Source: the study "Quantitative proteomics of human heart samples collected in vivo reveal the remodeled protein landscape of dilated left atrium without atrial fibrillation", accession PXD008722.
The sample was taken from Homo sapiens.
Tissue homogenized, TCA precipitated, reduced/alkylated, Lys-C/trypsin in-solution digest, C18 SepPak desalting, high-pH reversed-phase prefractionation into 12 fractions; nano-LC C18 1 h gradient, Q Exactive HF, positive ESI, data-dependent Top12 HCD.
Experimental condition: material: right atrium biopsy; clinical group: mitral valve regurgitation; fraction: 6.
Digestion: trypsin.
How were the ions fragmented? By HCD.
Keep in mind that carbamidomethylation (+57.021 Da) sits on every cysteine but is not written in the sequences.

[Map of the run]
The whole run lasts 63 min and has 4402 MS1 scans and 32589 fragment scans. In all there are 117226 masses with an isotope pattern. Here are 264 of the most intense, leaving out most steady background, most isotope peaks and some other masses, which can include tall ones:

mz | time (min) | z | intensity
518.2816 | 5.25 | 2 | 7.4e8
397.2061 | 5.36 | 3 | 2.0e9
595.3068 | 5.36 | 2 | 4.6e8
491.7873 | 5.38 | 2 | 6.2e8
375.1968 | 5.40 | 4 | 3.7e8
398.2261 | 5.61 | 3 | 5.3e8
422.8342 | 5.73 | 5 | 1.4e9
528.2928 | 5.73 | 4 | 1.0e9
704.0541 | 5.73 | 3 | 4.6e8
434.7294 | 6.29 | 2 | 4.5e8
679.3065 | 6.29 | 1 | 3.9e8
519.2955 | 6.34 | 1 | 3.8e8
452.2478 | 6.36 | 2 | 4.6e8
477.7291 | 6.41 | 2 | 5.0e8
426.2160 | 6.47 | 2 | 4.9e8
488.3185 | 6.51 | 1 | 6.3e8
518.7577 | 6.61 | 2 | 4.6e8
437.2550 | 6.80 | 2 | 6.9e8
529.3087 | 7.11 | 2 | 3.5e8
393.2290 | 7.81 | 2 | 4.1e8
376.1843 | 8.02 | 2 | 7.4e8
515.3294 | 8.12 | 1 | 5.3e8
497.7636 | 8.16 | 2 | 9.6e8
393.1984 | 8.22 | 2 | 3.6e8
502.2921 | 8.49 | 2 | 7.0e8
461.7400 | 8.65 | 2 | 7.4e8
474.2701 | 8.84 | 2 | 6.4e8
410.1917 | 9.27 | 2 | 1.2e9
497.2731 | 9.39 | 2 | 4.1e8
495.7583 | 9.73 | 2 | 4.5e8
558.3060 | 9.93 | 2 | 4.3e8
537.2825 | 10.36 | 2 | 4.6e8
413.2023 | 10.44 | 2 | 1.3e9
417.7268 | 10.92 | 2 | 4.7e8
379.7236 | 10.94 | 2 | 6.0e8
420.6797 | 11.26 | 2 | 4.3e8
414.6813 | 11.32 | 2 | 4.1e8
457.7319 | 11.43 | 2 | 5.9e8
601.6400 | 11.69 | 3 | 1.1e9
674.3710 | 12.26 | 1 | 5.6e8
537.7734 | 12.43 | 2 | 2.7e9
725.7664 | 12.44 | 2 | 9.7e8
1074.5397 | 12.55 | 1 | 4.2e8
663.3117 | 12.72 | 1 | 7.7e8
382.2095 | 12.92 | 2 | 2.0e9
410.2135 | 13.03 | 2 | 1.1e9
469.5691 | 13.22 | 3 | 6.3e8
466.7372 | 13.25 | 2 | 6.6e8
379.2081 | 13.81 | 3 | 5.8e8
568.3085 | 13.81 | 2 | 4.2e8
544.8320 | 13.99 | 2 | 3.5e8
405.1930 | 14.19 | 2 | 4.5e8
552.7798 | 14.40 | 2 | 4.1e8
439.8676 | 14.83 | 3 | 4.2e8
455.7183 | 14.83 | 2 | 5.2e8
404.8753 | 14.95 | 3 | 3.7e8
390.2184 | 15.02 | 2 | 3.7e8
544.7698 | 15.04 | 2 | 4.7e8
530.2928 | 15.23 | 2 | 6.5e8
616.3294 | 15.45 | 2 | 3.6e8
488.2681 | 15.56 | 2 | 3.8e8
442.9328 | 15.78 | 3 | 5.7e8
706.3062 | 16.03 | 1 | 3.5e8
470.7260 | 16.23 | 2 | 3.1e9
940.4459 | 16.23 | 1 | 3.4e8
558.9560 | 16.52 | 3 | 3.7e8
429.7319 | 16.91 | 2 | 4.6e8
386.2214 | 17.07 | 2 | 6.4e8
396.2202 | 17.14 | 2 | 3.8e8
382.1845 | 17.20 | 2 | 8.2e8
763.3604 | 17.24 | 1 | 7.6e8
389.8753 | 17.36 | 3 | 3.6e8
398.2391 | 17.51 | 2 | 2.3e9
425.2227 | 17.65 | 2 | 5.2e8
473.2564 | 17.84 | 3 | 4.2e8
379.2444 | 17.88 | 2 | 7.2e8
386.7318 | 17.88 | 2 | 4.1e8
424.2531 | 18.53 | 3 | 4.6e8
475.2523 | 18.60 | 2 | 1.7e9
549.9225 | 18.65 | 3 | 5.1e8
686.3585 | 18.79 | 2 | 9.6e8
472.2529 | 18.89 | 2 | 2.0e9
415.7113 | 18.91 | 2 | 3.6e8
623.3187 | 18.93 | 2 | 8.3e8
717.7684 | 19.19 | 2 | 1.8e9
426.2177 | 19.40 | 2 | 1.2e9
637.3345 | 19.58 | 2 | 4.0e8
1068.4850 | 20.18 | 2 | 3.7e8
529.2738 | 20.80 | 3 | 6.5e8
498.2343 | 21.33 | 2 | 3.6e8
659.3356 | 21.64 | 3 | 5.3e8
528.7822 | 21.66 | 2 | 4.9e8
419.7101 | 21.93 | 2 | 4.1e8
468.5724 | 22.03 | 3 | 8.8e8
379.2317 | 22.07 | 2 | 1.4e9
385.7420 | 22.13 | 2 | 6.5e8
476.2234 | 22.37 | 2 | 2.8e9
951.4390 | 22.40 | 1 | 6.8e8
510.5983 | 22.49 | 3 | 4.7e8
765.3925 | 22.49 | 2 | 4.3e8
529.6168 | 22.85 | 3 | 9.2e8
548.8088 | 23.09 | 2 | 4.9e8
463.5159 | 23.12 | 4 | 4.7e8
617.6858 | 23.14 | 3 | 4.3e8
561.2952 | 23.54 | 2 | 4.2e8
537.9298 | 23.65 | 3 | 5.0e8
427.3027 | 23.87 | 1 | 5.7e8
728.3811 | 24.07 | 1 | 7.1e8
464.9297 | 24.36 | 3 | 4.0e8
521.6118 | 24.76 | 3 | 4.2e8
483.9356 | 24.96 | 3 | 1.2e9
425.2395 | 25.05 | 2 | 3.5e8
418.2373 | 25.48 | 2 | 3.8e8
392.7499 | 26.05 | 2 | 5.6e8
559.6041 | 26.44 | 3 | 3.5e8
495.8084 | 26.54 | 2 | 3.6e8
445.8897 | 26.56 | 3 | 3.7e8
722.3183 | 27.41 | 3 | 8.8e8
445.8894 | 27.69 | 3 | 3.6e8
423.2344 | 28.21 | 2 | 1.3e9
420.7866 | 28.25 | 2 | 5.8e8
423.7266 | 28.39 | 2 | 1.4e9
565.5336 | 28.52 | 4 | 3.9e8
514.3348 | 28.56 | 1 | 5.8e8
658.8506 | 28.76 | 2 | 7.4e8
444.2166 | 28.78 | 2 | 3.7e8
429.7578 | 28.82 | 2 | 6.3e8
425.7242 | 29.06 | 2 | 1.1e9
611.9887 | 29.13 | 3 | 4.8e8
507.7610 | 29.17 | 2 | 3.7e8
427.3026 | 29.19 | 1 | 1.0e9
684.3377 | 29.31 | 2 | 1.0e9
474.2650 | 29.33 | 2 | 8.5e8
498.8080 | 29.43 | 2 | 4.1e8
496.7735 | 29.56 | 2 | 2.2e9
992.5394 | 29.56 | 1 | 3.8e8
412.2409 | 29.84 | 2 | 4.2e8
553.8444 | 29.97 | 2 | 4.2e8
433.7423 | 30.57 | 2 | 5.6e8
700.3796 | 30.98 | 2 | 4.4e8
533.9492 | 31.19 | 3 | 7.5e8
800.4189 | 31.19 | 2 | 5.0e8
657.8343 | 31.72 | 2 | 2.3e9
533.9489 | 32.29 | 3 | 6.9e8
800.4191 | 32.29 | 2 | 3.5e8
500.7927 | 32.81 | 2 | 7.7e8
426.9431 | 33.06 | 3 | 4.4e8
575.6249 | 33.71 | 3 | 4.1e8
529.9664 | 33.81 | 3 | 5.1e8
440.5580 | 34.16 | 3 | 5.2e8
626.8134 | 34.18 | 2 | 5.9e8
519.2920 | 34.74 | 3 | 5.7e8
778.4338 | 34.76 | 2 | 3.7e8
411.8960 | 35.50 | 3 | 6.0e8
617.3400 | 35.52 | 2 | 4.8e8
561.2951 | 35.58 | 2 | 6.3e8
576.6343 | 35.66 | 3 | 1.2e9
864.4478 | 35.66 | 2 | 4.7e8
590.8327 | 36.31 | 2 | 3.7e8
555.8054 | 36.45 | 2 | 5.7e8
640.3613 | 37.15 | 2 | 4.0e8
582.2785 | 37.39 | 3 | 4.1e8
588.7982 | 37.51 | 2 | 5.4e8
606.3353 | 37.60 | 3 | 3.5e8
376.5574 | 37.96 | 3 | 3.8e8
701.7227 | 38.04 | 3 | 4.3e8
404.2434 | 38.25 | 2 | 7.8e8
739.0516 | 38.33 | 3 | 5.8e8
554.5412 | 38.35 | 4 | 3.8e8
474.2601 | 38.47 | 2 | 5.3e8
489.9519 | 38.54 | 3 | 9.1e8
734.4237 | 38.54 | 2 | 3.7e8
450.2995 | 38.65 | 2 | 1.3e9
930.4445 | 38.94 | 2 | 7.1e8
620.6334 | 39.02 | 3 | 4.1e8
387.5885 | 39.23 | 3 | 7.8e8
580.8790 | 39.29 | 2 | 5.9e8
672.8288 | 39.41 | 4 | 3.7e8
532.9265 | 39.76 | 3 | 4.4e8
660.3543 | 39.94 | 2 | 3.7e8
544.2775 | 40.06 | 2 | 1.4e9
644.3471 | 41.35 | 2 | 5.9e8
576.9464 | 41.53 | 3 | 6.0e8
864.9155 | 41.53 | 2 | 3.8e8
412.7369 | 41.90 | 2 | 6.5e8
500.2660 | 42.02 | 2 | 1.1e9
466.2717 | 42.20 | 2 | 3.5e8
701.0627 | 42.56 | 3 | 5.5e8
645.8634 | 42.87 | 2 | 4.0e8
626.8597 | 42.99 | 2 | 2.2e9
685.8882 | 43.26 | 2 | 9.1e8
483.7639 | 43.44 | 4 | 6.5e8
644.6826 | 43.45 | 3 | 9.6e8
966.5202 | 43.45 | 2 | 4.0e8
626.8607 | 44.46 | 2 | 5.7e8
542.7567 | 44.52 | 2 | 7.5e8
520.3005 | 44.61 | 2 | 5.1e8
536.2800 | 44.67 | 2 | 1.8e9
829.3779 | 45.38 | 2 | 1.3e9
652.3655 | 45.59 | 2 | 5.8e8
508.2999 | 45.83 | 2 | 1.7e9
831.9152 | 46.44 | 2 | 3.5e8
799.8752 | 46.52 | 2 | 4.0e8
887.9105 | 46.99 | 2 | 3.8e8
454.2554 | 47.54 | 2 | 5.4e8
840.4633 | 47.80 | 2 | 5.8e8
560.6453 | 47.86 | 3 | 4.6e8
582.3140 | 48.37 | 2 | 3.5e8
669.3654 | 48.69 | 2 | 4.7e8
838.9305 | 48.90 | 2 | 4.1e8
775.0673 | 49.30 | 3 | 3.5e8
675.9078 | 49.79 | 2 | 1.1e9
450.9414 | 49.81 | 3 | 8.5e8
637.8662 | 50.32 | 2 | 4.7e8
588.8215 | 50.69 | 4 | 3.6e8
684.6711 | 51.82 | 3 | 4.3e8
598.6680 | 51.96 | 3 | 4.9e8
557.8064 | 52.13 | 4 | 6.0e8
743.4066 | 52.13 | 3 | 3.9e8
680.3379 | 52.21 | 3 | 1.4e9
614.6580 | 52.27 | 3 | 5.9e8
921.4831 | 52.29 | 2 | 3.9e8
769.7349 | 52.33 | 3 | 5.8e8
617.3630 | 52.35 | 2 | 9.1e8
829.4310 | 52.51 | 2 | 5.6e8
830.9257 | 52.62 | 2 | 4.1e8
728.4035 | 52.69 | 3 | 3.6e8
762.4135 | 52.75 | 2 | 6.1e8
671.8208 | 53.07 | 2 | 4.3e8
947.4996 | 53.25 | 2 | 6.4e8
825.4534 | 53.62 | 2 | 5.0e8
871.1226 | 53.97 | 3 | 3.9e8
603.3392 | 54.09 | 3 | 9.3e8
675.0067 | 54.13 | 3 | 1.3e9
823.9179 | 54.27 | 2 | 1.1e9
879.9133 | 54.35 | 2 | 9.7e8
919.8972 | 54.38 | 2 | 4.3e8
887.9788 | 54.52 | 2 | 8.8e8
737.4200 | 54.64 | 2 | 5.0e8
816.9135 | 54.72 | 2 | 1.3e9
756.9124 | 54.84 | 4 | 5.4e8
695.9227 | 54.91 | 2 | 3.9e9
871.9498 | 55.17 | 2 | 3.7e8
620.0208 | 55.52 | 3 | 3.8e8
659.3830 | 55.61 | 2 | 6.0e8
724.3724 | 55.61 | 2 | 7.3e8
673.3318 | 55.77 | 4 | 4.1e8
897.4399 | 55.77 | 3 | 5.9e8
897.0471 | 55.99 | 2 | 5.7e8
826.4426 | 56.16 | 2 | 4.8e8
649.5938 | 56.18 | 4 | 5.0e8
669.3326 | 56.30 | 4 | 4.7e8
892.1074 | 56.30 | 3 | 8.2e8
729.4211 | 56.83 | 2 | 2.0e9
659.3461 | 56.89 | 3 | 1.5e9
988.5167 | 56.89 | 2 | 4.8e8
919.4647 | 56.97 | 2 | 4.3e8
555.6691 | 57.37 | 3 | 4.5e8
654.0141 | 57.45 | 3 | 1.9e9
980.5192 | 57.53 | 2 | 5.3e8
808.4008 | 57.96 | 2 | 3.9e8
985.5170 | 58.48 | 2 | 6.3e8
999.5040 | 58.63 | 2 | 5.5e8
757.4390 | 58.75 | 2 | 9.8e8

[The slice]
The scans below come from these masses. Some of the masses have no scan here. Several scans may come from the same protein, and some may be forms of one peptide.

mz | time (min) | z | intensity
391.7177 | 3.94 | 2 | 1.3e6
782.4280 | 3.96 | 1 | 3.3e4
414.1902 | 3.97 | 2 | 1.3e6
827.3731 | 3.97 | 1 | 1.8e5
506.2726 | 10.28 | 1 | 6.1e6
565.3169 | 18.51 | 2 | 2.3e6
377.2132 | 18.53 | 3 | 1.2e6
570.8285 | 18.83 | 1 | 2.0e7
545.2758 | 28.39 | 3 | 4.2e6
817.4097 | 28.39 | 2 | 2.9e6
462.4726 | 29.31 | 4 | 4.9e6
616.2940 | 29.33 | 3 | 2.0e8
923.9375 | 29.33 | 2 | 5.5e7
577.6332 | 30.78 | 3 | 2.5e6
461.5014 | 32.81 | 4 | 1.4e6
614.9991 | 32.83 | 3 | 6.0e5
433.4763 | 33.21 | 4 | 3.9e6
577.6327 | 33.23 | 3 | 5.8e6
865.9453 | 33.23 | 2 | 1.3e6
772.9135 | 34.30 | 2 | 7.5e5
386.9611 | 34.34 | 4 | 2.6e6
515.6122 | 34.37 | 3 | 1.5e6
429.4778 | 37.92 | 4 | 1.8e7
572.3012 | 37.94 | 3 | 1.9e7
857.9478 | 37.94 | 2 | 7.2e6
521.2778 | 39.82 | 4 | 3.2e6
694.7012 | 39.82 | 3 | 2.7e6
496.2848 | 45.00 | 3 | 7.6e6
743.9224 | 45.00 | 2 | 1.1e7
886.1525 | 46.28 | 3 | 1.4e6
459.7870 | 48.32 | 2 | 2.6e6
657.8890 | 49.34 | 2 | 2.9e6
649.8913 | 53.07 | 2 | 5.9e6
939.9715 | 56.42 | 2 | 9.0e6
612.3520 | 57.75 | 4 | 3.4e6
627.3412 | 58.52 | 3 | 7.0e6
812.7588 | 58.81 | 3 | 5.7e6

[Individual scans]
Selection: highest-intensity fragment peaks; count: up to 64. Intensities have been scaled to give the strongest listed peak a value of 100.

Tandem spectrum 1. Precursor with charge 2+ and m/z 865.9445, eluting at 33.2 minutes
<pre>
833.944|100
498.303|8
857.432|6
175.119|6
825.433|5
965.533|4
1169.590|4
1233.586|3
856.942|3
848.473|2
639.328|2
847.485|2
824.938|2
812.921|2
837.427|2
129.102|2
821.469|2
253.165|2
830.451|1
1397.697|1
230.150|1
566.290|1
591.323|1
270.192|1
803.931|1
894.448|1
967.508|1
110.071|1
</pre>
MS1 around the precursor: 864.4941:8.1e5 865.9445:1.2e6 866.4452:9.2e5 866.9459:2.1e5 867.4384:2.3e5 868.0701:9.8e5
Ion assignments: {"immonium H": 110.07, "y1": 175.12, "b2-NH3": 253.17, "b2": 270.19, "b4": 498.30, "y5": 591.32, "y8-CH4SO": 830.45, "parent-CH4SO^2": 833.94, "parent-H2O^2": 856.94, "parent-NH3^2": 857.43, "y9-CH4SO": 967.51, "y11-CH4SO": 1169.59, "y11": 1233.59, "y13-CH4SO": 1397.70}
Rank 1: IRIDAMHGVM[Oxidation]GPYVR (good, 90%)
Protein: Phosphoglucomutase-like protein 5 (PGM5, Q15124)

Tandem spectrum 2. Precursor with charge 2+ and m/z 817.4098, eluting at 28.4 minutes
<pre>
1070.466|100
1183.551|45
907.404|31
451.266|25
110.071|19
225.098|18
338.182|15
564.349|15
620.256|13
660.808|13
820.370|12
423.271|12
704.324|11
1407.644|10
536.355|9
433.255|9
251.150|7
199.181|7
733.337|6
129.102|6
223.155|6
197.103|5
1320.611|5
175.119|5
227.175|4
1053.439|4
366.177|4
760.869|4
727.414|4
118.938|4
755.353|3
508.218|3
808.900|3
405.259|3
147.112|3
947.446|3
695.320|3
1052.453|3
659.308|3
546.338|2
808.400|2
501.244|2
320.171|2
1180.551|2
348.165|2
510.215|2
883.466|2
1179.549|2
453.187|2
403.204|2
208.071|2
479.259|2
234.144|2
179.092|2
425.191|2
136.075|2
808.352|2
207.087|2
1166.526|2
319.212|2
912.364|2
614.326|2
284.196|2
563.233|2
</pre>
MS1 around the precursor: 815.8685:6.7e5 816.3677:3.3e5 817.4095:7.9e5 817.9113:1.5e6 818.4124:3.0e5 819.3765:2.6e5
Ion assignments: {"immonium H": 110.07, "immonium Y": 136.08, "y1": 175.12, "int SH-CO": 197.10, "a2": 199.18, "int SH-H2O": 207.09, "int HI-CO": 223.16, "int SH": 225.10, "b2": 227.18, "int HI": 251.15, "int LSH-H2O": 320.17, "int LSH": 338.18, "y3": 403.20, "a4": 423.27, "b4-H2O": 433.26, "b4": 451.27, "int SHIY": 501.24, "a5": 536.36, "b5-H2O": 546.34, "y4": 563.23, "b5": 564.35, "y5": 620.26, "y11^2": 660.81, "y12-H2O^2": 695.32, "y12^2": 704.32, "b6": 727.41, "y6": 733.34, "y13^2": 760.87, "parent-H2O^2": 808.40, "parent-NH3^2": 808.90, "y7": 820.37, "b8-H2O": 883.47, "y8": 907.40, "y9-H2O": 1052.45, "y9-NH3": 1053.44, "y9": 1070.47, "y10-NH3": 1166.53, "y10": 1183.55, "y11": 1320.61, "y12": 1407.64}
Rank 1: ILSHIYSSLGCNNR (firm, 99%)
Protein: Phosphorylase b kinase regulatory subunit alpha, skeletal muscle isoform (PHKA1, P46020)

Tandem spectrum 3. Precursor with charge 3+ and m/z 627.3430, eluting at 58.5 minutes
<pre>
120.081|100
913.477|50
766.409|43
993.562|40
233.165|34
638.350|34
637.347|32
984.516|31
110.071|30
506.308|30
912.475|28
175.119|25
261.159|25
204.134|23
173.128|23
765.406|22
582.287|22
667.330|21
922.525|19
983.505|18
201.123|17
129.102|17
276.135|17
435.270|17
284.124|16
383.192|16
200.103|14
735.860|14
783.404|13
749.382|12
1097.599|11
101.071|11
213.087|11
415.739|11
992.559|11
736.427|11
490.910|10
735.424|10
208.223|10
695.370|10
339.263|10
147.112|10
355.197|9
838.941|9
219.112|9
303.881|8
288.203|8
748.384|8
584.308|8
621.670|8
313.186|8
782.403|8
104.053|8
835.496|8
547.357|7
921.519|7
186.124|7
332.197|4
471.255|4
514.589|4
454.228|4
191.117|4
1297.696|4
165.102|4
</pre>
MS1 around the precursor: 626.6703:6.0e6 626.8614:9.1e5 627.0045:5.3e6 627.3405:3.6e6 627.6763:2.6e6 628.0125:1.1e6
Ion assignments: {"immonium H": 110.07, "y1-H2O": 129.10, "y1": 147.11, "y2-H2O": 186.12, "y2": 204.13, "b2": 339.26, "y7^2": 415.74, "y8-H2O^2": 471.26, "y13^3": 490.91, "y14^3": 514.59, "b4": 547.36, "parent-NH3^3": 621.67, "y12^2": 667.33, "y13^2": 735.86, "b14^2": 838.94}
Rank 1: [Myristoyl]-GAAHSASEEVRELEGK (speculative, 30%)
Protein: Calcineurin B homologous protein 3 (TESC, Q96BS2), if the peptide is right

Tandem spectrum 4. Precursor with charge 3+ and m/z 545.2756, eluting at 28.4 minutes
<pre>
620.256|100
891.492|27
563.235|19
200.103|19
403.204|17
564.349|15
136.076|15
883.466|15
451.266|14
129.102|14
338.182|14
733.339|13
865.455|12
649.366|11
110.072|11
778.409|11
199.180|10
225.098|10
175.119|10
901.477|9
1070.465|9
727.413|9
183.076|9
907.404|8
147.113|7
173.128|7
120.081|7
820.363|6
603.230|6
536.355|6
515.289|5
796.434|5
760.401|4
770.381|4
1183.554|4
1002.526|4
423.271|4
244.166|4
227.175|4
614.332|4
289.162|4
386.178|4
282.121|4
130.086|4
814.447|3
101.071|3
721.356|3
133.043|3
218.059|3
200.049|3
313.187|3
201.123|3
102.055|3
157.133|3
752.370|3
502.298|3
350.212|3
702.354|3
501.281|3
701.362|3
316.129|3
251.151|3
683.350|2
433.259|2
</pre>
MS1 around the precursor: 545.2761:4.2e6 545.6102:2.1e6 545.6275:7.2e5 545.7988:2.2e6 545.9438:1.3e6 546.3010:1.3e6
The same neutral mass as scan 2, in a different charge state and at about the same time. Recurring here: scan 2's y1, y3, y4, y5, y6, y8, y9 and y10.
Ion assignments: {"immonium H": 110.07, "immonium C(cam)": 133.04, "immonium Y": 136.08, "int LS-CO": 173.13, "y1": 175.12, "a2": 199.18, "int LS": 201.12, "int GC": 218.06, "int SH": 225.10, "b2": 227.18, "int HI": 251.15, "y4^2": 282.12, "y2": 289.16, "int LSH": 338.18, "y3-NH3": 386.18, "y3": 403.20, "a4": 423.27, "b4-H2O": 433.26, "b4": 451.27, "a5": 536.36, "y4": 563.24, "b5": 564.35, "y5-NH3": 603.23, "y5": 620.26, "b6": 727.41, "y6": 733.34, "b7-H2O": 796.43, "b7": 814.45, "b8-H2O": 883.47, "b8": 901.48, "y8": 907.40, "y9": 1070.47, "y10": 1183.55}
Rank 1: ILSHIYSSLGCNNR (firm, 99%)
Protein: Phosphorylase b kinase regulatory subunit alpha, skeletal muscle isoform (PHKA1, P46020)

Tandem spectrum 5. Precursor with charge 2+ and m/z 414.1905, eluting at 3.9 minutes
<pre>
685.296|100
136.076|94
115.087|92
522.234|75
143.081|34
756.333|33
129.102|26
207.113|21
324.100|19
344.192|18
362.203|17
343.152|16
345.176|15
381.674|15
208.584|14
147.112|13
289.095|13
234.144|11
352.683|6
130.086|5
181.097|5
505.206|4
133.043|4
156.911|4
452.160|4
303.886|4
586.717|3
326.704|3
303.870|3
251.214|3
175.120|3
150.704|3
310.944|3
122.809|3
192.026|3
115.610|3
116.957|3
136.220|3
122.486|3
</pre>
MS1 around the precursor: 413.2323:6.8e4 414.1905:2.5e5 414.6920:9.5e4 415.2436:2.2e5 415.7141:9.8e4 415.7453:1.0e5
Ion assignments: {"a2": 115.09, "y1-H2O": 129.10, "y1-NH3": 130.09, "immonium C(cam)": 133.04, "immonium Y": 136.08, "b2": 143.08, "y1": 147.11, "y2": 234.14, "int CQ": 289.10, "int YC": 324.10, "y5^2": 343.15, "y3-H2O": 344.19, "y3-NH3": 345.18, "y3": 362.20, "int YCQ": 452.16, "y4-NH3": 505.21, "y4": 522.23, "y5": 685.30, "y6": 756.33}
Rank 1: AAYCQSK (firm, 99%)
Protein: Retinol dehydrogenase 13 (RDH13, Q8NBN7)

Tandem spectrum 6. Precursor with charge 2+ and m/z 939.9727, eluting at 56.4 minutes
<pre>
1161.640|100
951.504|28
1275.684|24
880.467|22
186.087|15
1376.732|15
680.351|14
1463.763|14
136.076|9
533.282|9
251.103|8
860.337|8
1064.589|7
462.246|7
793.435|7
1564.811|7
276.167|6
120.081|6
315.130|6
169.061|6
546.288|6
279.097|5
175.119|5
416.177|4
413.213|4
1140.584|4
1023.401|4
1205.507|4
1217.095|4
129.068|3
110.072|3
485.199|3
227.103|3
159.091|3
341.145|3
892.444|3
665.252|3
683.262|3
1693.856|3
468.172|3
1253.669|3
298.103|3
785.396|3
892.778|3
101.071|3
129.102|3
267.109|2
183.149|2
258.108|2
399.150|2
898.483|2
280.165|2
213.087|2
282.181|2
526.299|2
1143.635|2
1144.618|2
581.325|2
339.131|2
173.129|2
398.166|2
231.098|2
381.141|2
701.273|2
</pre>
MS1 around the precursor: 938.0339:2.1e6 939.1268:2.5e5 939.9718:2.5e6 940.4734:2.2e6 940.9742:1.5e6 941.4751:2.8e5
Ion assignments: {"immonium Q": 101.07, "immonium F": 120.08, "immonium W": 159.09, "b2-NH3": 169.06, "y1": 175.12, "b2": 186.09, "int ET-H2O": 213.09, "int ET": 231.10, "int QE": 258.11, "y2": 276.17, "int PIA": 282.18, "b3-NH3": 298.10, "b3": 315.13, "b4-H2O": 398.17, "b4-NH3": 399.15, "b4": 416.18, "y3": 462.25, "b5-H2O": 485.20, "y4": 533.28, "y10^2": 581.33, "y5": 680.35, "b7-NH3": 701.27, "y6": 793.44, "y7": 880.47, "y8": 951.50, "y9": 1064.59, "y10-H2O": 1143.64, "y10-NH3": 1144.62, "y10": 1161.64, "y11": 1275.68, "y12": 1376.73, "y13": 1463.76, "y14": 1564.81, "y15": 1693.86}
Rank 1: GQETSTNPIASIFAWTR (firm, 99%)
Protein: Isocitrate dehydrogenase [NADP] cytoplasmic (IDH1, O75874)

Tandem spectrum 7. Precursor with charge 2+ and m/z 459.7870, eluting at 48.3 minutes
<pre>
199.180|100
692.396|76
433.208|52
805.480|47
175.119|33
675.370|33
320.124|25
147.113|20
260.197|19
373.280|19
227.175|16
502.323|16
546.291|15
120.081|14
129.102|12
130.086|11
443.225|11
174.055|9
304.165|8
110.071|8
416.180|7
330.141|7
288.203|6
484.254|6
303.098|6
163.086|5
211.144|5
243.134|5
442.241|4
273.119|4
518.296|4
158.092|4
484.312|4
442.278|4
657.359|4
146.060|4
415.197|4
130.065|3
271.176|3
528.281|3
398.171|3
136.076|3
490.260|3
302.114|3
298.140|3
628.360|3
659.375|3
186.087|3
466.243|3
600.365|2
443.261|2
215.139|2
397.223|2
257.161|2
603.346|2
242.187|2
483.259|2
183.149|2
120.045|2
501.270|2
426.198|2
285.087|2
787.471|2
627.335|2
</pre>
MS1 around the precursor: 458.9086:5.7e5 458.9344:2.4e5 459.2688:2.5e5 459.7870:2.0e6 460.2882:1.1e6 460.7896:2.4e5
Ion assignments: {"y1-H2O": 129.10, "y1-NH3": 130.09, "y1": 147.11, "a2": 199.18, "int EL-CO": 215.14, "b2": 227.18, "y2-H2O": 242.19, "int EL": 243.13, "y2": 260.20, "int W[Trp->Kynurenin]E-H2O": 302.11, "int IW[Trp->Kynurenin]": 304.17, "int W[Trp->Kynurenin]E": 320.12, "y3": 373.28, "int IW[Trp->Kynurenin]E-H2O": 415.20, "int IW[Trp->Kynurenin]E": 433.21, "y4-H2O": 484.31, "y4": 502.32, "a4": 518.30, "b4-H2O": 528.28, "b4": 546.29, "b5": 659.38, "y5-NH3": 675.37, "y5": 692.40, "y6-H2O": 787.47, "y6": 805.48}
Rank 1: IIW[Trp->Kynurenin]ELIK (good, 90%)
Protein: Isocitrate dehydrogenase [NADP] cytoplasmic (IDH1, O75874)

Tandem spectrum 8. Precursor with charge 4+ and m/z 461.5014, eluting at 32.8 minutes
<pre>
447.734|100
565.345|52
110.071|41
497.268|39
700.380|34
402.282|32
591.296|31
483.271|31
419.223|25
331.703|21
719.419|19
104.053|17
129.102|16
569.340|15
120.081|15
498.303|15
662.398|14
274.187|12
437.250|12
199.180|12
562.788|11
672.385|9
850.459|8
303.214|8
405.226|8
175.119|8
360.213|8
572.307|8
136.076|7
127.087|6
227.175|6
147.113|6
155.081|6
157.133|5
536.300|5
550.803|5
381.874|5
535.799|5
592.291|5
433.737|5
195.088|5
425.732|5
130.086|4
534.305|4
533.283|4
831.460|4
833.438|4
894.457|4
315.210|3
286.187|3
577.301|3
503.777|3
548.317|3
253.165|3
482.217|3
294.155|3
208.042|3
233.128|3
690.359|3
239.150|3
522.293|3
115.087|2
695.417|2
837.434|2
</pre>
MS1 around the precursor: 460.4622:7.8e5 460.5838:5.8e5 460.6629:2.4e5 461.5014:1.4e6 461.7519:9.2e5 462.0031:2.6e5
Ion assignments: {"immonium M": 104.05, "immonium H": 110.07, "b2-NH3^2": 127.09, "y1-H2O": 129.10, "y1-NH3": 130.09, "immonium Y": 136.08, "y1": 147.11, "int GP": 155.08, "int HG": 195.09, "b2-NH3": 253.17, "y2-NH3": 286.19, "int HGV": 294.16, "y2": 303.21, "y5^2": 331.70, "y6^2": 360.21, "y10^3": 381.87, "y3": 402.28, "b7^2": 419.22, "y7^2": 425.73, "b8^2": 447.73, "b9^2": 497.27, "b4": 498.30, "y9^2": 503.78, "y4-NH3": 548.32, "b10^2": 562.79, "y4": 565.35, "b5": 569.34, "y10^2": 572.31, "y15^3": 577.30, "b11^2": 591.30, "y5": 662.40, "a6": 672.39, "b6": 700.38, "y6": 719.42, "y7-NH3": 833.44, "b7": 837.43, "y7": 850.46, "b8": 894.46}
Rank 1: IRIDAMHGVMGPYVRK (firm, 99%)
Protein: Phosphoglucomutase-like protein 5 (PGM5, Q15124)

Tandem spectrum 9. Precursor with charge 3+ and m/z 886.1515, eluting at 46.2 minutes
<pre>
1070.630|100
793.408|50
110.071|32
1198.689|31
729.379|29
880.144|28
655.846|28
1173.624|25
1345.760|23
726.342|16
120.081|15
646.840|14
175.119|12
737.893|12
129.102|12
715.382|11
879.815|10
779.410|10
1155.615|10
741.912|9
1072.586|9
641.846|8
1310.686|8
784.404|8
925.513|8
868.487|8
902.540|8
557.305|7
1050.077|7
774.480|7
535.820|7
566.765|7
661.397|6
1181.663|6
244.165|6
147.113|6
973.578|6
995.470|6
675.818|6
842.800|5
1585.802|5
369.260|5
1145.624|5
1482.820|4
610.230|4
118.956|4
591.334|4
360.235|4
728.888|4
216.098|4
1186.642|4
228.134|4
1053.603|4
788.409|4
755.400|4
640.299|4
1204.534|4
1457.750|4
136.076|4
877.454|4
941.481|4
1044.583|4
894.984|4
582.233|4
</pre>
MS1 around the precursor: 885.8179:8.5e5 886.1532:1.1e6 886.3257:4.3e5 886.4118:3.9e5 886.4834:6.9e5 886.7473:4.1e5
Ion assignments: {"immonium H": 110.07, "immonium F": 120.08, "y1": 175.12, "y3": 360.24, "y10^2": 535.82, "b5": 557.31, "y11-NH3^2": 591.33, "b12-H2O^2": 646.84, "b12^2": 655.85, "y6": 661.40, "b13^2": 729.38, "y13^2": 741.91, "b7": 755.40, "y7": 774.48, "b14-H2O^2": 784.40, "b14^2": 793.41, "y23^3": 842.80, "b8": 868.49, "b16^2": 877.45, "parent-H2O^3": 879.82, "parent-NH3^3": 880.14, "y8": 902.54, "b9": 925.51, "b17^2": 941.48, "y9": 973.58, "a10": 1044.58, "y19^2": 1050.08, "y10-NH3": 1053.60, "y10": 1070.63, "b10": 1072.59, "a11": 1145.62, "b11-H2O": 1155.62, "b11": 1173.62, "y11-NH3": 1181.66, "y11": 1198.69, "b12": 1310.69, "y12": 1345.76, "b13": 1457.75, "y13": 1482.82, "b14": 1585.80}
Rank 1: ERASLPTLGFTHFQPAQLTTVGKR as its M+1 isotope (firm, 98%)
Protein: Adenylosuccinate lyase (ADSL, P30566)

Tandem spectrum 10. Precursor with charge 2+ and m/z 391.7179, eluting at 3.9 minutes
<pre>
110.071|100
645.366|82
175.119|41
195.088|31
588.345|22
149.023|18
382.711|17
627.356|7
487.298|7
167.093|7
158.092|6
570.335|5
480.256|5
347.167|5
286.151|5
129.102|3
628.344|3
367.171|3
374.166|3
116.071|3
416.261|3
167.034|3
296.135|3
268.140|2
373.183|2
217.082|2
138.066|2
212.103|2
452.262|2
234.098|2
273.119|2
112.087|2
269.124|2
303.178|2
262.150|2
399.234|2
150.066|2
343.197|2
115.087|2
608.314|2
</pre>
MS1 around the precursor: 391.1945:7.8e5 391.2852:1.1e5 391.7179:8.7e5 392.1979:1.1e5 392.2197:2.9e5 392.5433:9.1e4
Ion assignments: {"immonium H": 110.07, "immonium R-NH3": 112.09, "y1-NH3": 158.09, "a2": 167.09, "y1": 175.12, "b2": 195.09, "a3": 268.14, "y2-NH3": 286.15, "b3": 296.14, "y2": 303.18, "int GTAL": 343.20, "b4": 367.17, "parent-H2O^2": 382.71, "y3-NH3": 399.23, "y3": 416.26, "a5": 452.26, "b5": 480.26, "y4": 487.30, "y5-H2O": 570.34, "y5": 588.35, "b6": 608.31, "y6-H2O": 627.36, "y6-NH3": 628.34, "y6": 645.37}
Rank 1: HGTALQR (firm, 99%)
Protein: Oxysterol-binding protein 1 (OSBP, P22059)

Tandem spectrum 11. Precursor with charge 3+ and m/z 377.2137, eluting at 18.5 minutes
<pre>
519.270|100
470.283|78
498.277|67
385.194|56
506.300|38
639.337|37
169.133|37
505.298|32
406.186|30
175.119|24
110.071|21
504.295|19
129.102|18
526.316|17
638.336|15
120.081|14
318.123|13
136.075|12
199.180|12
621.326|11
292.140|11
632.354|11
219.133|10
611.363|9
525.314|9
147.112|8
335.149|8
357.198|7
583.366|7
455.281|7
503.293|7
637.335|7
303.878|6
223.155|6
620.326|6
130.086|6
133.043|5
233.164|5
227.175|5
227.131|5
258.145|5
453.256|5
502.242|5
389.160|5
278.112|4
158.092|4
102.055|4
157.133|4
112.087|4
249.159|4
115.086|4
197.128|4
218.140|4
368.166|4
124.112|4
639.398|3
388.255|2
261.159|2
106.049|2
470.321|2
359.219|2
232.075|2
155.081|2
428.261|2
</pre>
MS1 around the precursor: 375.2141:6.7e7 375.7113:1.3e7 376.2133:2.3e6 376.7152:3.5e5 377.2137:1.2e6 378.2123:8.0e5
Ion assignments: {"immonium R-NH3": 112.09, "immonium C(cam)": 133.04, "y1-NH3": 158.09, "y1": 175.12, "y2-NH3": 318.12, "y2": 335.15, "a4": 357.20, "b4-NH3": 368.17, "b4": 385.19, "y3-NH3": 389.16, "y3": 406.19, "a5": 470.28, "b5": 498.28, "y4-NH3": 502.24, "y4": 519.27, "a6": 583.37, "b6": 611.36, "y5": 632.35}
Rank 1: RGGNIILACR (firm, 99%)
Protein: Retinol dehydrogenase 13 (RDH13, Q8NBN7)

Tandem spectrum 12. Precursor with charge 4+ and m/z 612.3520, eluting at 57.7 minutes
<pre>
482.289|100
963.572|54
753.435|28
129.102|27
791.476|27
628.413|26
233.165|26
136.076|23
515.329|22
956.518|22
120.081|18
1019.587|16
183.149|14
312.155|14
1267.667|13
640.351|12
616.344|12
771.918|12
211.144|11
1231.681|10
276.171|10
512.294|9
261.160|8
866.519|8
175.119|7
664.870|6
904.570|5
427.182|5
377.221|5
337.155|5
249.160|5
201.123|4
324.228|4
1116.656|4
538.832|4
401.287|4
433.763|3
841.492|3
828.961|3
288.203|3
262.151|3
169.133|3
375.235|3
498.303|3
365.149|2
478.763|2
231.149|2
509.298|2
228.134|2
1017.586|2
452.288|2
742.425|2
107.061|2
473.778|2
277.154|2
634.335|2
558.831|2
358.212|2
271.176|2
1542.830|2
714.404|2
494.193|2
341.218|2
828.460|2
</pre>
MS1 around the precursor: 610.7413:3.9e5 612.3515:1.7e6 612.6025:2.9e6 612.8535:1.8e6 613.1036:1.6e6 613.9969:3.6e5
Ion assignments: {"immonium F": 120.08, "immonium Y": 136.08, "y1": 175.12, "y2-NH3": 271.18, "b2": 276.17, "y2": 288.20, "int VDP": 312.16, "int LNL": 341.22, "y3": 401.29, "int DPVD": 427.18, "y4-NH3": 498.30, "b8^2": 509.30, "y4": 515.33, "b9^2": 558.83, "b10^2": 616.34, "y5": 628.41, "b11^2": 664.87, "b12^2": 714.40, "int PFRVEI": 742.43, "b13^2": 771.92, "y6": 791.48, "b14^2": 828.46, "b14^2+i": 828.96, "b8": 1017.59, "y8": 1019.59, "b9": 1116.66, "b10": 1231.68, "b13": 1542.83}
Rank 1: FKPFRVEIVDPVDIYLNLLR (firm, 99%)
Protein: Phosphoglucomutase-like protein 5 (PGM5, Q15124)

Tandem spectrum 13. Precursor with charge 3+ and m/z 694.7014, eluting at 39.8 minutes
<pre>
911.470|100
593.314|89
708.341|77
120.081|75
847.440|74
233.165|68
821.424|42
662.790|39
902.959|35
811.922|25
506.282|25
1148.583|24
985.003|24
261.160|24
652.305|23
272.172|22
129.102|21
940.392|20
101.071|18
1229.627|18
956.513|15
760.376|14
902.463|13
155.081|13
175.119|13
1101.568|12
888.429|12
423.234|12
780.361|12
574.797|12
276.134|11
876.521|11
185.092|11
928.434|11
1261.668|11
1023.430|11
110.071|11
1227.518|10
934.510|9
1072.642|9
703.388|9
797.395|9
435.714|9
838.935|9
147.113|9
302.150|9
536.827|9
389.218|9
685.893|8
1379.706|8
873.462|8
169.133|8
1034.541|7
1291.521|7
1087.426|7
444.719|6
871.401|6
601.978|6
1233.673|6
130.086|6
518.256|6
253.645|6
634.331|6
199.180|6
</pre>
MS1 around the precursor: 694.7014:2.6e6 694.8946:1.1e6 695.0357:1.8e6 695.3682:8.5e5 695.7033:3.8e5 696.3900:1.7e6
Ion assignments: {"immonium Q": 101.07, "immonium H": 110.07, "immonium F": 120.08, "y1": 175.12, "int PS": 185.09, "a2": 233.17, "y4^2": 253.65, "b2": 261.16, "y2": 272.17, "int FQ": 276.13, "b3": 389.22, "y4": 506.28, "b10^2": 574.80, "y5": 593.31, "b6": 703.39, "y6": 708.34, "y14^2": 811.92, "y7": 821.42, "y15-NH3^2": 838.94, "y15^2": 847.44, "y16-H2O^2": 902.46, "y16-NH3^2": 902.96, "y16^2": 911.47, "y8": 934.51, "y17^2": 985.00, "b9": 1034.54, "b10": 1148.58, "a11": 1233.67, "b11": 1261.67, "y12": 1379.71}
Rank 1: LFQASRPSFNLLDSPHPR (firm, 99%)
Protein: Phosphorylase b kinase regulatory subunit alpha, skeletal muscle isoform (PHKA1, P46020)

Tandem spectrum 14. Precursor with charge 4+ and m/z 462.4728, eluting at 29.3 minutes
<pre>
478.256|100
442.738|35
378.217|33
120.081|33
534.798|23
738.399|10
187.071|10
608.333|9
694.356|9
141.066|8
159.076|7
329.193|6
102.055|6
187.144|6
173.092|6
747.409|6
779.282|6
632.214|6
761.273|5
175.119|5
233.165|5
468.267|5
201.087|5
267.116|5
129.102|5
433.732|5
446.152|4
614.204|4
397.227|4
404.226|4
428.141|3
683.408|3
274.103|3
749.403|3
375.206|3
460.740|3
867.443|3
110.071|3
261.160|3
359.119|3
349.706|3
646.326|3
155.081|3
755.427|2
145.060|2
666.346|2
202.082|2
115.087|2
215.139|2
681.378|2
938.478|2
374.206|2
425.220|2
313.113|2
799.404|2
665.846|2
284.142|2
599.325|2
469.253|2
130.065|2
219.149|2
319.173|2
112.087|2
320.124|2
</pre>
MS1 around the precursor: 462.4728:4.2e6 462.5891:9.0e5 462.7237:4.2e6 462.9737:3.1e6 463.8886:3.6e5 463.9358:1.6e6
Ion assignments: {"immonium E": 102.06, "immonium R-NH3": 112.09, "immonium F": 120.08, "int SG": 145.06, "int GP": 155.08, "a2": 159.08, "int AE-CO": 173.09, "y1": 175.12, "b2": 187.07, "int AE": 201.09, "int FL-CO": 233.17, "int FL": 261.16, "b3": 274.10, "b4-H2O": 313.11, "y10^3": 319.17, "int GDF": 320.12, "y3": 329.19, "y7^2": 349.71, "int GEGD": 359.12, "y8^2": 378.22, "y9-H2O^2": 433.73, "y9^2": 442.74, "y4-NH3": 468.27, "y10-H2O^2": 469.25, "y10^2": 478.26, "y11^2": 534.80, "y12-H2O^2": 599.33, "y12^2": 608.33, "b7-H2O": 614.20, "b7": 632.21, "y13^2": 665.85, "y13^2+i": 666.35, "y7-NH3": 681.38, "y14^2": 694.36, "y8-NH3": 738.40, "y8": 755.43, "b8-H2O": 761.27, "b8": 779.28, "y9-NH3": 867.44, "y10-NH3": 938.48}
Rank 1: ADSGEGDFLAEGGGVRGPR (firm, 99%)
Protein: Fibrinogen alpha chain (FGA, P02671)

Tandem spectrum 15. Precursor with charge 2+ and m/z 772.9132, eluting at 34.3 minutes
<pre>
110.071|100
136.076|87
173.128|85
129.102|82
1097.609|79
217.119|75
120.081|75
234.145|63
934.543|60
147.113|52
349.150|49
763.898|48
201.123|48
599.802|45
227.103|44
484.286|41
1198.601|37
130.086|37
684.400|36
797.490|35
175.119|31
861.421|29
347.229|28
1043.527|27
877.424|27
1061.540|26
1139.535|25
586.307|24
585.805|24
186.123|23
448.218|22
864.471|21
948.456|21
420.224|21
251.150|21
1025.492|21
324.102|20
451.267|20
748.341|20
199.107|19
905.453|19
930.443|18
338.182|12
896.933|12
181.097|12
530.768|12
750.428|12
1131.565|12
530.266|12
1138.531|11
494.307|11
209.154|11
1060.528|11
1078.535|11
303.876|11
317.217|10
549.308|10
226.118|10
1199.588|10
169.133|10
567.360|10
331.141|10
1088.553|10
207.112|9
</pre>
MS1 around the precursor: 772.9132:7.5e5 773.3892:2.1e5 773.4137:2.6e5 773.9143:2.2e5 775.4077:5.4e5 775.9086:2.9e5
Ion assignments: {"immonium H": 110.07, "immonium F": 120.08, "y1-H2O": 129.10, "y1-NH3": 130.09, "immonium Y": 136.08, "y1": 147.11, "int LS-CO": 173.13, "int LS": 201.12, "a2": 207.11, "y2-NH3": 217.12, "y2": 234.15, "int HL": 251.15, "b3-H2O": 331.14, "int HLS": 338.18, "y3": 347.23, "b3": 349.15, "a4": 420.22, "b4": 448.22, "int HLSI": 451.27, "y4": 484.29, "y9^2": 549.31, "b10^2": 599.80, "y6": 684.40, "b6": 748.34, "y7": 797.49, "b7": 861.42, "b8-H2O": 930.44, "y8": 934.54, "b8": 948.46, "b9-H2O": 1043.53, "b9": 1061.54, "y9": 1097.61, "b10": 1198.60}
Rank 1: FSNVYHLSIHISK (firm, 99%)
Protein: PITH domain-containing protein 1 (PITHD1, Q9GZP4)

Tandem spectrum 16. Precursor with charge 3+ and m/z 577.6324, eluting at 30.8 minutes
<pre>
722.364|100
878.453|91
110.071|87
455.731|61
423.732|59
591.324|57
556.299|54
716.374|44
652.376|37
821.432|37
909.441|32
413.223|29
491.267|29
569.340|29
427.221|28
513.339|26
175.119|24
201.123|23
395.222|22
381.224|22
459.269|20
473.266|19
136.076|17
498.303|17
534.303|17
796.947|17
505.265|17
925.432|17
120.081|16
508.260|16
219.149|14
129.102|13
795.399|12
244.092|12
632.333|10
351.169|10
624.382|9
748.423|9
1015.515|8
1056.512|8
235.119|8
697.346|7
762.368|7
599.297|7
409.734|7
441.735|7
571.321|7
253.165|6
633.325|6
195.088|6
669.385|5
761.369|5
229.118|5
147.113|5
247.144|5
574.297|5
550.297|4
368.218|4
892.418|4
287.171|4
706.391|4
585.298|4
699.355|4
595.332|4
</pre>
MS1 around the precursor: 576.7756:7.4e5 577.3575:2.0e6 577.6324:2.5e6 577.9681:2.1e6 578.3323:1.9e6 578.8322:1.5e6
Same neutral mass as scan 1, in a different charge state, but 2 min earlier. A modification may sit on another residue here, which would move the fragments between the two sites. The peaks in common include that scan's b4, y1 and y5.
Ion assignments: {"immonium H": 110.07, "immonium Y": 136.08, "y1": 175.12, "int HG": 195.09, "int ID-CO": 201.12, "int ID": 229.12, "b2-NH3": 253.17, "b7^2": 427.22, "b8^2": 455.73, "b4": 498.30, "b9^2": 505.27, "y9^2": 508.26, "y4": 534.30, "parent-CH4SO^3": 556.30, "b5": 569.34, "y5-NH3": 574.30, "y5": 591.32, "b11^2": 599.30, "b6-CH4SO": 652.38, "b6-NH3": 699.36, "b6": 716.37, "y6": 722.36, "y7": 821.43, "y8": 878.45, "y9": 1015.52}
Rank 1: IRIDAM[Oxidation]HGVMGPYVR (firm, 99%)
Protein: Phosphoglucomutase-like protein 5 (PGM5, Q15124)

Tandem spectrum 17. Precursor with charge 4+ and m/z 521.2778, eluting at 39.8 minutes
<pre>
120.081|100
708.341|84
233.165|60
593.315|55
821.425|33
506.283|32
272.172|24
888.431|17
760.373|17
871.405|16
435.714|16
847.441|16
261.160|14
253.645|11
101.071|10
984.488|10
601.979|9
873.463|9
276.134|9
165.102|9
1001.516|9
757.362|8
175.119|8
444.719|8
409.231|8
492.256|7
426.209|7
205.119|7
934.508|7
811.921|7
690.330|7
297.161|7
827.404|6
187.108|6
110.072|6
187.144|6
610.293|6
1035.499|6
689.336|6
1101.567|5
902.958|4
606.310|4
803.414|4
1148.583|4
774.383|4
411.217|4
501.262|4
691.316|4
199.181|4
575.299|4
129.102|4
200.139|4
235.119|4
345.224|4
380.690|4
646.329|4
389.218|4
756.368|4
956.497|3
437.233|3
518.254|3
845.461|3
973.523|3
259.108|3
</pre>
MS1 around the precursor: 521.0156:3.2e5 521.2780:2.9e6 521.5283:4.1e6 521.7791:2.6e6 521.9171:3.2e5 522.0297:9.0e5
The same neutral mass as scan 13, at another charge and at about the same time. Shared peaks include that scan's y4, y4^2, y5, y6, y7, y8, y14^2 and y15^2.
Ion assignments: {"immonium Q": 101.07, "immonium H": 110.07, "immonium F": 120.08, "y1": 175.12, "y3^2": 205.12, "a2": 233.17, "int PH": 235.12, "y4^2": 253.65, "b2": 261.16, "y2": 272.17, "int FQ": 276.13, "y5^2": 297.16, "b3": 389.22, "y3": 409.23, "y7^2": 411.22, "y4": 506.28, "y5-H2O": 575.30, "y5": 593.32, "y6-H2O": 690.33, "y6-NH3": 691.32, "y6": 708.34, "y7-H2O": 803.41, "y14^2": 811.92, "y7": 821.43, "y15^2": 847.44, "y16-NH3^2": 902.96, "y8": 934.51, "b10": 1148.58}
Rank 1: LFQASRPSFNLLDSPHPR (good, 95%)
Protein: Phosphorylase b kinase regulatory subunit alpha, skeletal muscle isoform (PHKA1, P46020)

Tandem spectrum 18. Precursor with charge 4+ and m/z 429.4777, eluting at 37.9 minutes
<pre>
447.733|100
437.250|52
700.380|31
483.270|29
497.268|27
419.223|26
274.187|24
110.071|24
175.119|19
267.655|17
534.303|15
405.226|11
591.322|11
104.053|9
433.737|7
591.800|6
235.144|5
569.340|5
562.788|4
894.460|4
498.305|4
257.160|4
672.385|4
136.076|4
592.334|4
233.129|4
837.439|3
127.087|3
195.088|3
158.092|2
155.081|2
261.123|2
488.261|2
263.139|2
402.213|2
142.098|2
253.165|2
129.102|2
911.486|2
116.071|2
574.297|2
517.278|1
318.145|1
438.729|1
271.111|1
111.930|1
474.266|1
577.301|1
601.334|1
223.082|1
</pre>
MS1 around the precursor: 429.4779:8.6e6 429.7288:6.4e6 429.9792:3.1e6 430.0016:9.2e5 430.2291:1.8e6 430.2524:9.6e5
Relative to scan 1, this peptide measures about 15.99 Da lighter. Shared peaks include scan 1's b4, y1 and y5.
Ion assignments: {"immonium M": 104.05, "immonium H": 110.07, "b2-NH3^2": 127.09, "immonium Y": 136.08, "int GP": 155.08, "y1-NH3": 158.09, "y1": 175.12, "int HG": 195.09, "int PY-CO": 233.13, "int YV-CO": 235.14, "b2-NH3": 253.17, "y2-NH3": 257.16, "int PY": 261.12, "int YV": 263.14, "y4^2": 267.66, "y2": 274.19, "int GPY": 318.15, "b7^2": 419.22, "y3": 437.25, "b8-H2O^2": 438.73, "b8^2": 447.73, "b9-H2O^2": 488.26, "b9^2": 497.27, "b4": 498.31, "y4-NH3": 517.28, "y4": 534.30, "b10^2": 562.79, "b5": 569.34, "y5-NH3": 574.30, "y5": 591.32, "a6": 672.39, "b6": 700.38, "b7": 837.44, "b8": 894.46}
Rank 1: IRIDAMHGVMGPYVR (firm, 99%)
Protein: Phosphoglucomutase-like protein 5 (PGM5, Q15124)

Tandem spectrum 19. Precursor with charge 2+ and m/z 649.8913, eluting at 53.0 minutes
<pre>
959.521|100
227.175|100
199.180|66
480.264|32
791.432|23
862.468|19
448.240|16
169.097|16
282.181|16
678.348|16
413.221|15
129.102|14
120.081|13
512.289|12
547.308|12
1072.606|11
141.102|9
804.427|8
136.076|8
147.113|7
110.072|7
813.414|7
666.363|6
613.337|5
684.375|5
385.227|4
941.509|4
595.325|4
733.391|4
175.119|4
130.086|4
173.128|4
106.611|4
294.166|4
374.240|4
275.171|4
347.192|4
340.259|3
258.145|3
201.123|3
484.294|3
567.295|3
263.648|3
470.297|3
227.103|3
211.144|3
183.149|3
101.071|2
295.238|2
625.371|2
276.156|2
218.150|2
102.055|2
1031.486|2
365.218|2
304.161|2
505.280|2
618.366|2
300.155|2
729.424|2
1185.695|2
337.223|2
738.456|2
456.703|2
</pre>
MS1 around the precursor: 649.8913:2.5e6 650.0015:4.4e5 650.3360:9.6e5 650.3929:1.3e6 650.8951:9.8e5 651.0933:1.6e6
Ion assignments: {"immonium E": 102.06, "y1-H2O": 129.10, "y1-NH3": 130.09, "int PA-CO": 141.10, "y1": 147.11, "int PA": 169.10, "int VT-CO": 173.13, "int IP-CO": 183.15, "a2": 199.18, "int VT": 201.12, "int IP": 211.14, "b2": 227.18, "y2-H2O": 258.15, "y2": 276.16, "int IPA": 282.18, "b3": 340.26, "y3": 347.19, "int PALM": 413.22, "y4": 448.24, "y9^2": 480.26, "int PALMV": 512.29, "y5": 547.31, "int PALMVT": 613.34, "y6": 678.35, "y7": 791.43, "y8": 862.47, "y9-H2O": 941.51, "y9": 959.52, "y10": 1072.61, "y11": 1185.70}
Rank 1: ILIPALMVTAEK (firm, 99%)
Protein: Bifunctional epoxide hydrolase 2 (EPHX2, P34913)

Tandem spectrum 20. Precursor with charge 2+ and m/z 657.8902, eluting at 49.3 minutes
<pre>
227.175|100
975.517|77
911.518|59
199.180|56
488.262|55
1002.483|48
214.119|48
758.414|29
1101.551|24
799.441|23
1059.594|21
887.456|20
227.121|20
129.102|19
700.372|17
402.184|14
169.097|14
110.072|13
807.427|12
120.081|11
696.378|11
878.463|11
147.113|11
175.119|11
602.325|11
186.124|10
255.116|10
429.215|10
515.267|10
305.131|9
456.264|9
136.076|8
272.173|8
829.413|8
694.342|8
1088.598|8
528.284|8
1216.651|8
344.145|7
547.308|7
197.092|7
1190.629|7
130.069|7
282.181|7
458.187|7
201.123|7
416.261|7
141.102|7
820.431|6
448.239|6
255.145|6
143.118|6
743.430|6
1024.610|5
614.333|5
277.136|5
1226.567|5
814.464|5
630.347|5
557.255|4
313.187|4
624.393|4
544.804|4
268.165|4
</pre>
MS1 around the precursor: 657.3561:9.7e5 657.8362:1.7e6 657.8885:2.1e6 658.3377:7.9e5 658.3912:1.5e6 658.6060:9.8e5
Against scan 19, this peptide measures about 16.00 Da heavier. Shared peaks include that scan's b2, y1, y4 and y5. Shifted by that mass, divided by the ion's charge: that scan's y6 to 694.34, y7 to 807.43, y8 to 878.46, y9 to 975.52, y9^2 to 488.26.
Ion assignments: {"y1-H2O": 129.10, "y1": 147.11, "a2": 199.18, "b2": 227.18, "int IPA": 282.18, "int PALM[Oxidation]": 429.22, "y4": 448.24, "y9-CH4SO^2": 456.26, "y9^2": 488.26, "int PALM[Oxidation]V": 528.28, "y10^2": 544.80, "y5": 547.31, "y6-CH4SO": 630.35, "y6": 694.34, "y7-CH4SO": 743.43, "y7": 807.43, "y8-CH4SO": 814.46, "y8": 878.46, "y9-CH4SO": 911.52, "y9": 975.52, "y10": 1088.60}
Rank 1: ILIPALM[Oxidation]VTAEK (firm, 99%)
Protein: Bifunctional epoxide hydrolase 2 (EPHX2, P34913)
Probably co-isolated: VNVDEVGGEALGR (2+), giving y1 175.12, b2 214.12, b3 313.19, y4 416.26, b5 557.26, y6 602.33, y8 758.41, y9 887.46, y10 1002.48, y11 1101.55

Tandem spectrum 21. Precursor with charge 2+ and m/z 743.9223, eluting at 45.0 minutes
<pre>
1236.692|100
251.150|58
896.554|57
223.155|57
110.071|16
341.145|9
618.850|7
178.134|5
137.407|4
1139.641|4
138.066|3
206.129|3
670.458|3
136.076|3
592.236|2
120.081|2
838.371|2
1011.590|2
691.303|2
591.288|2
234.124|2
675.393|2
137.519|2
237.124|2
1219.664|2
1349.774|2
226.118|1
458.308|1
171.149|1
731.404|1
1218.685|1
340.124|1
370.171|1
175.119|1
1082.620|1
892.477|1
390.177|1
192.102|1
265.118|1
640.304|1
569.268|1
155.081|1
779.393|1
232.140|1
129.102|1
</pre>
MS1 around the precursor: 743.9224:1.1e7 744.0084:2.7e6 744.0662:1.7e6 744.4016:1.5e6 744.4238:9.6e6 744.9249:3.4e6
Ion assignments: {"immonium H": 110.07, "int PG": 155.08, "y1": 175.12, "a2": 223.16, "int PGA": 226.12, "y2": 232.14, "b2": 251.15, "int PGAD": 341.15, "y4": 458.31, "b6": 591.29, "y12^2": 618.85, "y6": 670.46, "y13^2": 675.39, "y8": 896.55, "y9": 1011.59, "y10": 1082.62, "y11": 1139.64, "y12-H2O": 1218.69, "y12-NH3": 1219.66, "y12": 1236.69, "y13": 1349.77}
Rank 1: HLPGADPELVLLGR (firm, 99%)
Protein: Selenoprotein M (SELENOM, Q8WWX9)

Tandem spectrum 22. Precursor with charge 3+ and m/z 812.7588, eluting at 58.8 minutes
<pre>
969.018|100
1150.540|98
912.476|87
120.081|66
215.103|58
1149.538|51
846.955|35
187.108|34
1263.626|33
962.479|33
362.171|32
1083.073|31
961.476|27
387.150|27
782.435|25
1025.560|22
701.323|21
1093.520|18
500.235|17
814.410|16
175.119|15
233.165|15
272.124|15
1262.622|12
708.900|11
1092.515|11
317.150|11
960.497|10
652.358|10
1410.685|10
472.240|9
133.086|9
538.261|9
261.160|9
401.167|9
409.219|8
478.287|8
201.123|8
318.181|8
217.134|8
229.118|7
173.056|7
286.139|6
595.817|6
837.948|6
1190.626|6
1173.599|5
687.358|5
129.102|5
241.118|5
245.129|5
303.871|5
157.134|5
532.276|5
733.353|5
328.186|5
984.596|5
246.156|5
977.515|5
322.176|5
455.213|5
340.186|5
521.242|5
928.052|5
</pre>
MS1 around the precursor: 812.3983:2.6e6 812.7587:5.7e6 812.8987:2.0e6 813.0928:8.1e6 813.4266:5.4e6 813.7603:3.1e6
Ion assignments: {"immonium F": 120.08, "b2": 173.06, "y1": 175.12, "int DV-CO": 187.11, "int VT": 201.12, "int DV": 215.10, "int DI": 229.12, "int FL-CO": 233.17, "int LM": 245.13, "int FL": 261.16, "b3": 272.12, "int VDI": 328.19, "b4": 387.15, "a5": 472.24, "y3": 478.29, "b5": 500.24, "int LMEF": 521.24, "y10^2": 595.82, "y11^2": 652.36, "y5-NH3": 687.36, "y12^2": 708.90, "y13^2": 782.44, "y14-H2O^2": 837.95, "y14^2": 846.96, "y15^2": 912.48, "y16^2": 969.02, "y8": 977.52, "y17^2": 1025.56, "y18^2": 1083.07, "y10-NH3": 1173.60, "y10": 1190.63}
Rank 1: GDVDILMEFLLNVTTAPEFRR (firm, 99%)
Protein: Cytochrome b-c1 complex subunit 2, mitochondrial (UQCRC2, P22695)

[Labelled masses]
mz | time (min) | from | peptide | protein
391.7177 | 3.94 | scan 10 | HGTALQR | OSBP
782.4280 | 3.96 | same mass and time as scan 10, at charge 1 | HGTALQR | OSBP
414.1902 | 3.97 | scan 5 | AAYCQSK | RDH13
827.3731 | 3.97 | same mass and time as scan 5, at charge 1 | AAYCQSK | RDH13
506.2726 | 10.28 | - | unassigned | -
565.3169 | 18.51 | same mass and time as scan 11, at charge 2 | RGGNIILACR | RDH13
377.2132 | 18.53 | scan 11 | RGGNIILACR | RDH13
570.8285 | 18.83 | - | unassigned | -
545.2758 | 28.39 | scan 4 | ILSHIYSSLGCNNR | PHKA1
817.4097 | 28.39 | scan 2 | ILSHIYSSLGCNNR | PHKA1
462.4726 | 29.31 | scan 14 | ADSGEGDFLAEGGGVRGPR | FGA
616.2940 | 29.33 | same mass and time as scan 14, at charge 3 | ADSGEGDFLAEGGGVRGPR | FGA
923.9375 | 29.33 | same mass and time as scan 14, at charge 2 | ADSGEGDFLAEGGGVRGPR | FGA
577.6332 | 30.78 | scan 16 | IRIDAM[Oxidation]HGVMGPYVR | PGM5
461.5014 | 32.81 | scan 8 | IRIDAMHGVMGPYVRK | PGM5
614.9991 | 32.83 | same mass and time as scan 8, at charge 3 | IRIDAMHGVMGPYVRK | PGM5
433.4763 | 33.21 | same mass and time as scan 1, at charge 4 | IRIDAMHGVM[Oxidation]GPYVR | PGM5
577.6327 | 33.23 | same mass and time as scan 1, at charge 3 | IRIDAMHGVM[Oxidation]GPYVR | PGM5
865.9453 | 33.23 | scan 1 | IRIDAMHGVM[Oxidation]GPYVR | PGM5
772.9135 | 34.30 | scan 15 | FSNVYHLSIHISK | PITHD1
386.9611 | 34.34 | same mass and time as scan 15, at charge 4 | FSNVYHLSIHISK | PITHD1
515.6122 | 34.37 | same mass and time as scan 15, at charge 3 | FSNVYHLSIHISK | PITHD1
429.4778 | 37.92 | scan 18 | IRIDAMHGVMGPYVR | PGM5
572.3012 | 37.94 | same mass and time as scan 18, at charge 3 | IRIDAMHGVMGPYVR | PGM5
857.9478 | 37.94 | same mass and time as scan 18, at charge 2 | IRIDAMHGVMGPYVR | PGM5
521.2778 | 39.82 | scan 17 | LFQASRPSFNLLDSPHPR | PHKA1
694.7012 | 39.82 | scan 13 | LFQASRPSFNLLDSPHPR | PHKA1
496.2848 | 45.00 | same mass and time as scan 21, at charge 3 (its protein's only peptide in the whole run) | HLPGADPELVLLGR | SELENOM (rests on one peptide)
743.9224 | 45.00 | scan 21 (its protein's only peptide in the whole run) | HLPGADPELVLLGR | SELENOM (rests on one peptide)
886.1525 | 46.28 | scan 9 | ERASLPTLGFTHFQPAQLTTVGKR as its M+1 isotope | ADSL
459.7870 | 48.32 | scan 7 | IIW[Trp->Kynurenin]ELIK | IDH1
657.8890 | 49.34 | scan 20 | ILIPALM[Oxidation]VTAEK | EPHX2
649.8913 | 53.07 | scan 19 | ILIPALMVTAEK | EPHX2
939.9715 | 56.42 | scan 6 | GQETSTNPIASIFAWTR | IDH1
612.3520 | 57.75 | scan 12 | FKPFRVEIVDPVDIYLNLLR | PGM5
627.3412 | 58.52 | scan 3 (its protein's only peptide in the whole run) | [Myristoyl]-GAAHSASEEVRELEGK (only a guess) | TESC, if the peptide is right (rests on one peptide)
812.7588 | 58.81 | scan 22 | GDVDILMEFLLNVTTAPEFRR | UQCRC2

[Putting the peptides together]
- Scans 1, 8, 12, 16 and 18: 3 peptides of Phosphoglucomutase-like protein 5 (PGM5, Q15124). These scans cover residues 186-205 and 225-240 of its 567 residues.
- Scans 2, 4, 13 and 17: 2 peptides of Phosphorylase b kinase regulatory subunit alpha, skeletal muscle isoform (PHKA1, P46020). These scans cover residues 478-491 and 722-739 of its 1223 residues.
- Scans 5 and 11: 2 peptides of Retinol dehydrogenase 13 (RDH13, Q8NBN7). These scans cover residues 61-70 and 198-204 of its 331 residues.
- Scans 6 and 7: 2 peptides of Isocitrate dehydrogenase [NADP] cytoplasmic (IDH1, O75874). These scans cover residues 21-27 and 322-338 of its 414 residues.